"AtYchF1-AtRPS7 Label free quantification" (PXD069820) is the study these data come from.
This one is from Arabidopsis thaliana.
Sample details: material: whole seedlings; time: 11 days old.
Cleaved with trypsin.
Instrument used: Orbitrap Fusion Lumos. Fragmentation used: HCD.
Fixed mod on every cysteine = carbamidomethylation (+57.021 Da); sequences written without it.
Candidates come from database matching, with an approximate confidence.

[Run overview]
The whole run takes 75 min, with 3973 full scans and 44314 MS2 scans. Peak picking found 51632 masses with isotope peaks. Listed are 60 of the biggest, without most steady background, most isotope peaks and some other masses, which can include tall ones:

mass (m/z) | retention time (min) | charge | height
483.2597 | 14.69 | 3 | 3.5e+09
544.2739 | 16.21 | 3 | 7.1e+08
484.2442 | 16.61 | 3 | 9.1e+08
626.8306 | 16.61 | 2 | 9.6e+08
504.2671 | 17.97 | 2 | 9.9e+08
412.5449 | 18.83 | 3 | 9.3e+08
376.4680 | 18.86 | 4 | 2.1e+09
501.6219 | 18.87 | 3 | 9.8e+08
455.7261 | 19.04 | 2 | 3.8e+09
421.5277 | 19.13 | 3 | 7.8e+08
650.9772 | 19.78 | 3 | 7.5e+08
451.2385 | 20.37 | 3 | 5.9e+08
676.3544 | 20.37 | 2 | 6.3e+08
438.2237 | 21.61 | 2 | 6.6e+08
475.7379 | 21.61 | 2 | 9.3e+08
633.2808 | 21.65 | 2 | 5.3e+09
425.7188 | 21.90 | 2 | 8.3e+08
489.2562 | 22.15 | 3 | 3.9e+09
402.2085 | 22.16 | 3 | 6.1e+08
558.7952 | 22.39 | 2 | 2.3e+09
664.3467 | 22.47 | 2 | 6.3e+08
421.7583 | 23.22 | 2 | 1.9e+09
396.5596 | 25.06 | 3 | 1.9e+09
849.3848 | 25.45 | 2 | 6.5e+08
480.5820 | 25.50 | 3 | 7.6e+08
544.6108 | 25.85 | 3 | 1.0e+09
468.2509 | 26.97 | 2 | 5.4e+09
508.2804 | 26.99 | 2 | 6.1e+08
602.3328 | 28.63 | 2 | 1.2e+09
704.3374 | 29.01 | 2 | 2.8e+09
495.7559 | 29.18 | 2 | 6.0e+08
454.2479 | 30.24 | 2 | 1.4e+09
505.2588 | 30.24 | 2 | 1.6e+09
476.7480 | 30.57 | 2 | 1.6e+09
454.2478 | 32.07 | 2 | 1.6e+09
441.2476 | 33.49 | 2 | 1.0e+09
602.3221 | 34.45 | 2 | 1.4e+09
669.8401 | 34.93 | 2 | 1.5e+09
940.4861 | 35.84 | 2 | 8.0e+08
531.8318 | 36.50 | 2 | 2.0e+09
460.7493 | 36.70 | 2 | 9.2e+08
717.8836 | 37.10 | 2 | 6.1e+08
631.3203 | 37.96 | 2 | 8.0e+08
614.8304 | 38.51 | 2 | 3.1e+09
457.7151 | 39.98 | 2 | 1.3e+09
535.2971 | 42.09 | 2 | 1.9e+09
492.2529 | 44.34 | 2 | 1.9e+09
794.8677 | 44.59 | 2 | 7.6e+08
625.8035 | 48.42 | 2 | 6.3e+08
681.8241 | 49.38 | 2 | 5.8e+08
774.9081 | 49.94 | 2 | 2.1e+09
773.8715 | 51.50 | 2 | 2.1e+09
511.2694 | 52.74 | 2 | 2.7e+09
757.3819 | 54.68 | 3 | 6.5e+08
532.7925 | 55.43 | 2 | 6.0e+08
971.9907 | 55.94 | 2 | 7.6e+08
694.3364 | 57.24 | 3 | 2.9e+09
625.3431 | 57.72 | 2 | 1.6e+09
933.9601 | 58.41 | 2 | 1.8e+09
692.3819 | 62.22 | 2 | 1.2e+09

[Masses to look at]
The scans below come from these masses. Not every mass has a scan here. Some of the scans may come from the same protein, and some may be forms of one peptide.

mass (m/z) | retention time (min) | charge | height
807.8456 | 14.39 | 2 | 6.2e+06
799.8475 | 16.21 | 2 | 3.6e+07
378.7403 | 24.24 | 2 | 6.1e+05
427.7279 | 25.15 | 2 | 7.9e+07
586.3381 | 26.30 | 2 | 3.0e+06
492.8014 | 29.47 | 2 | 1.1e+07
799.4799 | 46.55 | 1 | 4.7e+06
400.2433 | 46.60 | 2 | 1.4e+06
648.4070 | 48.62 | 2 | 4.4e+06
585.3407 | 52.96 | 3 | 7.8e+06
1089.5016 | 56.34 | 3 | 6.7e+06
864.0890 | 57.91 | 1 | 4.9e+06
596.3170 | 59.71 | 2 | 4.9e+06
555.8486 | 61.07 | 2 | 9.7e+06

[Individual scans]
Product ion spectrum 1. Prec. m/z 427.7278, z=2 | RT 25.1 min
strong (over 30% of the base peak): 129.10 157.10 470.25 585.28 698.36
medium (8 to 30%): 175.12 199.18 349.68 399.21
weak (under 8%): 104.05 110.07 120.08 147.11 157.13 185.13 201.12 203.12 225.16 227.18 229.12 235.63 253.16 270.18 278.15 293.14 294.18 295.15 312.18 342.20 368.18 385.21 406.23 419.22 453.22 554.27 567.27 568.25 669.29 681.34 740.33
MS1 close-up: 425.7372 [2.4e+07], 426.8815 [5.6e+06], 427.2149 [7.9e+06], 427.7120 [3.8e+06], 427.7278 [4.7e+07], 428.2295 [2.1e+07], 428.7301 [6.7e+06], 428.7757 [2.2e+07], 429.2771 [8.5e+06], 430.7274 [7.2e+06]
Assignment: [Carbamyl]-LLDASHR, probability 0.70; something else, probability 0.30
Explained peaks:
175.12  y1
312.18  y2
399.21  y3
470.25  y4
235.63  y4 2+
585.28  y5
293.14  y5 2+
698.36  y6
349.68  y6 2+
157.10  b1
270.18  b2
385.21  b3
295.15  y2-NH3
453.22  y4-NH3
567.27  y5-H2O
568.25  y5-NH3
681.34  y6-NH3
129.10  a1
419.22  parent-NH3 2+
201.12  internal LD-CO
229.12  internal LD
110.07  immonium H

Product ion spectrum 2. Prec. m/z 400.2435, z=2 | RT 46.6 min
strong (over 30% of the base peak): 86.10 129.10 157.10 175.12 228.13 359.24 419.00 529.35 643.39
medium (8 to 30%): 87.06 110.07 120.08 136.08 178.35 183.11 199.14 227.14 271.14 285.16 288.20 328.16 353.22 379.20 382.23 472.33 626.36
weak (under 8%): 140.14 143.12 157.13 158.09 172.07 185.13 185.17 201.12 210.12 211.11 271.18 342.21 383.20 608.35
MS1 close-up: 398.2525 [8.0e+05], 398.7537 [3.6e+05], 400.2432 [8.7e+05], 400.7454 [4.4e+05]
Assignment: [Carbamyl]-LNGIALR, probability 0.90
Explained peaks:
175.12  y1
288.20  y2
359.24  y3
472.33  y4
529.35  y5
643.39  y6
157.10  b1
271.14  b2
328.16  b3
158.09  y1-NH3
271.18  y2-NH3
342.21  y3-NH3
626.36  y6-NH3
129.10  a1
157.13  internal IA-CO
172.07  internal NG
185.13  internal IA
285.16  internal NGI
86.10  immonium L/I
87.06  immonium N

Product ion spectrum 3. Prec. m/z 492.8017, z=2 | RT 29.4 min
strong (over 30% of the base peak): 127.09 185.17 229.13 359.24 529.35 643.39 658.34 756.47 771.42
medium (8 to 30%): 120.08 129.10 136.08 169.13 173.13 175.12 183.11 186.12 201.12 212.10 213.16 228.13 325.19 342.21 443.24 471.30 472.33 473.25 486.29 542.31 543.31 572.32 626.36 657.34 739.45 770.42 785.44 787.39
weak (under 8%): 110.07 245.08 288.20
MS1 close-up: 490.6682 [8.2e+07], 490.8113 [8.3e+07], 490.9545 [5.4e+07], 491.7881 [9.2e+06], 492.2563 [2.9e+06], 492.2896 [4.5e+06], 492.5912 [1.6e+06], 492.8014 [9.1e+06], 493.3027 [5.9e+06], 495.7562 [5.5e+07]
Relative to scan 2, this peptide measures about 185.12 Da heavier. Recurring here: that scan's y1, y2, y3, y4, y5 and y6. Moved by the same mass: scan 2's b1 to 342.21 (b3 here).
Assignment: [Carbamyl]-GKLNGIALR, probability 0.80; GK[Carbamyl]LNGIALR, probability 0.10
The peaks do not settle the modification site.
Explained peaks for the leading candidate:
175.12  y1
288.20  y2
359.24  y3
472.33  y4
529.35  y5
643.39  y6
756.47  y7
229.13  b2
342.21  b3
626.36  b6
739.45  y7-NH3
212.10  b2-NH3
325.19  b3-NH3
228.13  internal LN

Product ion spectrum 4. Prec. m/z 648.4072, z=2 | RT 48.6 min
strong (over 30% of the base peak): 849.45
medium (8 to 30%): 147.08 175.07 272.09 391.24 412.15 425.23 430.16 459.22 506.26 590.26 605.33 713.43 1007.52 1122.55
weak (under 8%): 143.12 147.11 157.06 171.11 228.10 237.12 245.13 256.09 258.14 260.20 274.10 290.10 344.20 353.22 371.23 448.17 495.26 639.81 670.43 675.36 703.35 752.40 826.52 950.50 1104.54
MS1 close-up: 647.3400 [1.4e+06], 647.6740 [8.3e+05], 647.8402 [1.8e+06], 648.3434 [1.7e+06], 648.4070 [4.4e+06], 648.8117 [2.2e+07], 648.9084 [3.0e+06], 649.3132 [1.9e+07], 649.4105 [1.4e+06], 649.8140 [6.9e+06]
Assignment: AVSLVLPQLK[Carbamyl]GK, probability 0.35; something else, probability 0.65
Explained peaks:
147.11  y1
713.43  y6
826.52  y7
171.11  b2
258.14  b3
371.23  b4
353.22  b4-H2O
143.12  a2

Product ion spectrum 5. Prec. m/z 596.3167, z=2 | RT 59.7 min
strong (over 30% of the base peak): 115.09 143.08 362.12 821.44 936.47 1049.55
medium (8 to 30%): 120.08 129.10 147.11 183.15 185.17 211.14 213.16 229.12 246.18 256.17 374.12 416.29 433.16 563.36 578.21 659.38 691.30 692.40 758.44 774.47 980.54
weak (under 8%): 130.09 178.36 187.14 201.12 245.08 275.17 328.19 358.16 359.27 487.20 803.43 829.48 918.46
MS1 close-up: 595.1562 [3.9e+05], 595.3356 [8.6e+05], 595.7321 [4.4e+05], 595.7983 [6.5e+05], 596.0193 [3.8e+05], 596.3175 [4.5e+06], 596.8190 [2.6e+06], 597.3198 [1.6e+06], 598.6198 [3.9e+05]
Assignment: [Carbamyl]-VLDEEFGIVK, probability 0.75; something else, probability 0.25
Explained peaks:
147.11  y1
246.18  y2
359.27  y3
416.29  y4
563.36  y5
692.40  y6
821.44  y7
936.47  y8
1049.55  y9
143.08  b1
256.17  b2
129.10  y1-H2O
130.09  y1-NH3
803.43  y7-H2O
918.46  y8-H2O
115.09  a1
185.17  internal IV-CO
201.12  internal LD-CO
213.16  internal IV
229.12  internal LD
245.08  internal DE
358.16  internal LDE
374.12  internal DEE
487.20  internal LDEE
120.08  immonium F

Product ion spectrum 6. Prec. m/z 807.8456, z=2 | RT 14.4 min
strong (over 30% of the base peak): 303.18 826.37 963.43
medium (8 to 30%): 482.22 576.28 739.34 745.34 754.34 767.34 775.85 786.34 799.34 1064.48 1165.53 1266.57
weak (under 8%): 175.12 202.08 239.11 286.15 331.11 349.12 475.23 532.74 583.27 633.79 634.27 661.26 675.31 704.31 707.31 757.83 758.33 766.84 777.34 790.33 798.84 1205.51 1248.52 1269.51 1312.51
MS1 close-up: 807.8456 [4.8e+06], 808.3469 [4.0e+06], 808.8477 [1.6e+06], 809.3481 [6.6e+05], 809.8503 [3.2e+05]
Assignment: [Carbamyl]-GTM[Oxidation]TTTHSYTGDQR, probability 0.85; something else, probability 0.15
Explained peaks:
175.12  y1
303.18  y2
475.23  y4
576.28  y5
739.34  y6
826.37  y7
963.43  y8
482.22  y8 2+
1064.48  y9
532.74  y9 2+
1165.53  y10
583.27  y10 2+
1266.57  y11
633.79  y11 2+
707.31  y12 2+
757.83  y13 2+
202.08  b2
349.12  b3
1312.51  b12
286.15  y2-NH3
675.31  y12-CH4SO 2+
331.11  b3-H2O
1248.52  b12-CH4SO
775.85  parent-CH4SO 2+
798.84  parent-H2O 2+
799.34  parent-NH3 2+
239.11  internal TH
758.33  y13 2+ M+1

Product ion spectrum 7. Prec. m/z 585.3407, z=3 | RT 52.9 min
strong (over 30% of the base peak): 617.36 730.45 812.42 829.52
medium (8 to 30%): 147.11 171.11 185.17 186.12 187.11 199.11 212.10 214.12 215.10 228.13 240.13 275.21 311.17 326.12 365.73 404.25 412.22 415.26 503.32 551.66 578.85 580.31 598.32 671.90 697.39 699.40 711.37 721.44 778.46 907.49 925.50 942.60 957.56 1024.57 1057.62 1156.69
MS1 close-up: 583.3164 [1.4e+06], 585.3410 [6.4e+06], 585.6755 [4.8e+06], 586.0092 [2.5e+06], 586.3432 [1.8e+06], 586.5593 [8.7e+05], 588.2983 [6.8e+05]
Assignment: TPNVSVVDLVINVEKK, probability 0.98
Explained peaks:
147.11  y1
275.21  y2
404.25  y3
503.32  y4
617.36  y5
730.45  y6
365.73  y6 2+
829.52  y7
415.26  y7 2+
942.60  y8
1057.62  y9
1156.69  y10
578.85  y10 2+
671.90  y12 2+
721.44  y13 2+
778.46  y14 2+
551.66  y15 3+
199.11  b2
412.22  b4
598.32  b6
697.39  b7
812.42  b8
925.50  b9
1024.57  b10
580.31  b6-H2O
907.49  b9-H2O
171.11  a2
186.12  internal NV-CO
187.11  internal VS
212.10  internal PN
214.12  internal NV
215.10  internal VD
228.13  internal IN
311.17  internal PNV

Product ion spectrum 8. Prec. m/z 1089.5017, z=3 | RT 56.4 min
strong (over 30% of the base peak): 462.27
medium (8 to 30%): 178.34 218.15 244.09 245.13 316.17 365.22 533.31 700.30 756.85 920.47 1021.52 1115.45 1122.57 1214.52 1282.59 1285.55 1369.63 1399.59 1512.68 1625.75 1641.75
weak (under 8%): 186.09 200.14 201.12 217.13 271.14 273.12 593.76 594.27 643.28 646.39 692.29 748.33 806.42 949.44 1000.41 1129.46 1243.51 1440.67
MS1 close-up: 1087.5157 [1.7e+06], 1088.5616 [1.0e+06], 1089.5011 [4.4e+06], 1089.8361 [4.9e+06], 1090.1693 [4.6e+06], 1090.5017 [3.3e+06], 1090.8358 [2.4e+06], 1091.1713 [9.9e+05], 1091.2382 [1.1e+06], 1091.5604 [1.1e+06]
Assignment: GVNEQDYGHDVANIISNASCTTNCLAPFAK, probability 0.99
Explained peaks:
218.15  y2
365.22  y3
462.27  y4
533.31  y5
646.39  y6
806.42  y7
920.47  y8
1021.52  y9
1122.57  y10
1282.59  y11
1369.63  y12
1440.67  y13
1641.75  y15
271.14  b3
643.28  b6
1000.41  b9
1115.45  b10
1214.52  b11
1285.55  b12
1399.59  b13
700.30  b13 2+
1512.68  b14
756.85  b14 2+
1625.75  b15
949.44  b18 2+
200.14  y2-H2O
201.12  y2-NH3
748.33  b14-NH3 2+
186.09  internal AN
217.13  internal PF-CO
244.09  internal NE
245.13  internal PF
273.12  internal SNA
316.17  internal APF

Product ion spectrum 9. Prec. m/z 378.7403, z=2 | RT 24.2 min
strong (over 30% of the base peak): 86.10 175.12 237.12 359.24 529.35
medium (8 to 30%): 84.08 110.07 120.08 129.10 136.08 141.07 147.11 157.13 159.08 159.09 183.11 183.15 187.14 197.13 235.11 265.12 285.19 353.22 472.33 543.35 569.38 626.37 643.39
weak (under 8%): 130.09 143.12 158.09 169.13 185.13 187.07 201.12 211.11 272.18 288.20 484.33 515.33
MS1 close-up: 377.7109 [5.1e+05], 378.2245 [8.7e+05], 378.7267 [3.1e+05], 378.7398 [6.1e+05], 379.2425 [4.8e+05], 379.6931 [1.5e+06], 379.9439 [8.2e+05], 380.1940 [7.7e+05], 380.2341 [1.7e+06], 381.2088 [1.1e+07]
Against scan 2, the neutral mass is about 43.01 Da lighter. Shared peaks include scan 2's y1, y2, y3, y4, y5 and y6.
Assignment: LNGIALR, probability 0.99
Explained peaks:
175.12  y1
288.20  y2
359.24  y3
472.33  y4
529.35  y5
643.39  y6
158.09  y1-NH3
626.37  y6-NH3
211.11  b2-NH3
157.13  internal IA-CO
185.13  internal IA
86.10  immonium L/I

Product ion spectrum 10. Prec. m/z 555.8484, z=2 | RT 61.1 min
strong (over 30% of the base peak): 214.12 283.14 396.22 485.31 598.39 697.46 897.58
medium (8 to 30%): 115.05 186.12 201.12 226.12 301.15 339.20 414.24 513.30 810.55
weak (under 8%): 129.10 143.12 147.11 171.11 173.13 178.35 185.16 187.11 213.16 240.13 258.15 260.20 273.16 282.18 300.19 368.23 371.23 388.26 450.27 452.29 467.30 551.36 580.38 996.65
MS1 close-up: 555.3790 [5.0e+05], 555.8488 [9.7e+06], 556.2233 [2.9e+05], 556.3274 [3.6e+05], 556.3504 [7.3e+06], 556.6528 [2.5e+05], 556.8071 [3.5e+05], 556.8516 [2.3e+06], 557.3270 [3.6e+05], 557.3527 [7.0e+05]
Assignment: [Carbamyl]-AVSLVLPQLK, probability 0.90
Explained peaks:
147.11  y1
260.20  y2
388.26  y3
485.31  y4
598.39  y5
697.46  y6
810.55  y7
897.58  y8
996.65  y9
115.05  b1
214.12  b2
301.15  b3
414.24  b4
513.30  b5
129.10  y1-H2O
371.23  y3-NH3
467.30  y4-H2O
283.14  b3-H2O
396.22  b4-H2O
186.12  a2
273.16  a3
173.13  internal SL-CO
185.16  internal LV-CO
187.11  internal VS
201.12  internal SL
213.16  internal LV
226.12  internal PQ
282.18  internal VSL-H2O
300.19  internal VSL
339.20  internal LPQ
452.29  internal LPQL

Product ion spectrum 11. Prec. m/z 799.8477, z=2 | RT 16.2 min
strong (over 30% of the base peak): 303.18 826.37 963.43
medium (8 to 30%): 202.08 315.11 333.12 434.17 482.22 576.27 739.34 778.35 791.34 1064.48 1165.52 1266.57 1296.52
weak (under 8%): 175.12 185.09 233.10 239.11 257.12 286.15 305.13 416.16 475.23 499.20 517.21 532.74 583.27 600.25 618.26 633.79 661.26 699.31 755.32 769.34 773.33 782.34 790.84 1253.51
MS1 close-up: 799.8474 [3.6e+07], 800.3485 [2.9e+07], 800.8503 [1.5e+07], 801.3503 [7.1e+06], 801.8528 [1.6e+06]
Against scan 6, this peptide measures about 16.00 Da lighter. The peaks in common include scan 6's y8, y8 2+, y9, y9 2+, y10, y10 2+, y11 and y11 2+. Moved by the same mass, divided by the ion's charge: scan 6's b3 to 333.12, b12 to 1296.52, y12 2+ to 699.31.
Assignment: [Carbamyl]-GTMTTTHSYTGDQR, probability 0.85; something else, probability 0.15
Explained peaks:
175.12  y1
303.18  y2
475.23  y4
576.27  y5
739.34  y6
826.37  y7
963.43  y8
482.22  y8 2+
1064.48  y9
532.74  y9 2+
1165.52  y10
583.27  y10 2+
1266.57  y11
633.79  y11 2+
699.31  y12 2+
202.08  b2
333.12  b3
434.17  b4
773.33  b7
1296.52  b12
286.15  y2-NH3
315.11  b3-H2O
416.16  b4-H2O
517.21  b5-H2O
618.26  b6-H2O
755.32  b7-H2O
305.13  a3
790.84  parent-H2O 2+
791.34  parent-NH3 2+
233.10  internal TM
239.11  internal TH

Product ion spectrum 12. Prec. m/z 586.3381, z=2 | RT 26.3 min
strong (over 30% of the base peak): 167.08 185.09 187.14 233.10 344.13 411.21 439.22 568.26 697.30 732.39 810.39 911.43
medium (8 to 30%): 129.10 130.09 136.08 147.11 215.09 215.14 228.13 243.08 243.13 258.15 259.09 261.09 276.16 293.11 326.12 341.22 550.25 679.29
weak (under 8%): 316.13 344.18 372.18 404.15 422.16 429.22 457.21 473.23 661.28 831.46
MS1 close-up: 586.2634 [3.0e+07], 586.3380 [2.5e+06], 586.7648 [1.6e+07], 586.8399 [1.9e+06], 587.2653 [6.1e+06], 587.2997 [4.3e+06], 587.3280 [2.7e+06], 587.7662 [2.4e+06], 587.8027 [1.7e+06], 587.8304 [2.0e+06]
Assignment: LNIVPTSTGAAK, probability 0.75; something else, probability 0.25
Explained peaks:
147.11  y1
732.39  y8
831.46  y9
228.13  b2
341.22  b3
129.10  y1-H2O
130.09  y1-NH3

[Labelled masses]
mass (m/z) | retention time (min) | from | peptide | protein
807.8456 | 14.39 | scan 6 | [Carbamyl]-GTM[Oxidation]TTTHSYTGDQR | GAPB (or a close relative)
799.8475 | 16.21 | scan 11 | [Carbamyl]-GTMTTTHSYTGDQR | GAPB (or a close relative)
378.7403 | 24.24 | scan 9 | LNGIALR | GAPB (or a close relative)
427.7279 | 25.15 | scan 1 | [Carbamyl]-LLDASHR (uncertain) | GAPB (or a close relative), if the peptide is right
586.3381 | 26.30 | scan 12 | LNIVPTSTGAAK (uncertain) | GAPB (or a close relative), if the peptide is right
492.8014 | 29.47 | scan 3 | [Carbamyl]-GKLNGIALR (site uncertain) | GAPB (or a close relative)
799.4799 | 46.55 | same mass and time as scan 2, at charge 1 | [Carbamyl]-LNGIALR | GAPB (or a close relative)
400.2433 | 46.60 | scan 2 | [Carbamyl]-LNGIALR | GAPB (or a close relative)
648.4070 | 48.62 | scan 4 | AVSLVLPQLK[Carbamyl]GK (only a guess) | GAPB, if the peptide is right
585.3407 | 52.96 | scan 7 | TPNVSVVDLVINVEKK | GAPB
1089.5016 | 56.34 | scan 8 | GVNEQDYGHDVANIISNASCTTNCLAPFAK | GAPB
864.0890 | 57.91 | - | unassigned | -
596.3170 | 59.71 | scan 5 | [Carbamyl]-VLDEEFGIVK (uncertain) | GAPB, if the peptide is right
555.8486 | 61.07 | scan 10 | [Carbamyl]-AVSLVLPQLK | GAPB

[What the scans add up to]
- Scans 2, 3, 6, 7, 8, 9, 10 and 11: 6 peptides of Glyceraldehyde-3-phosphate dehydrogenase GAPB, chloroplastic (GAPB, P25857). These scans cover residues 216-245, 256-269, 298-316 and 319-334 of its 447 residues. 3 of the peptides could also come from a close relative. Scans 1, 4, 5 and 12 may belong here too.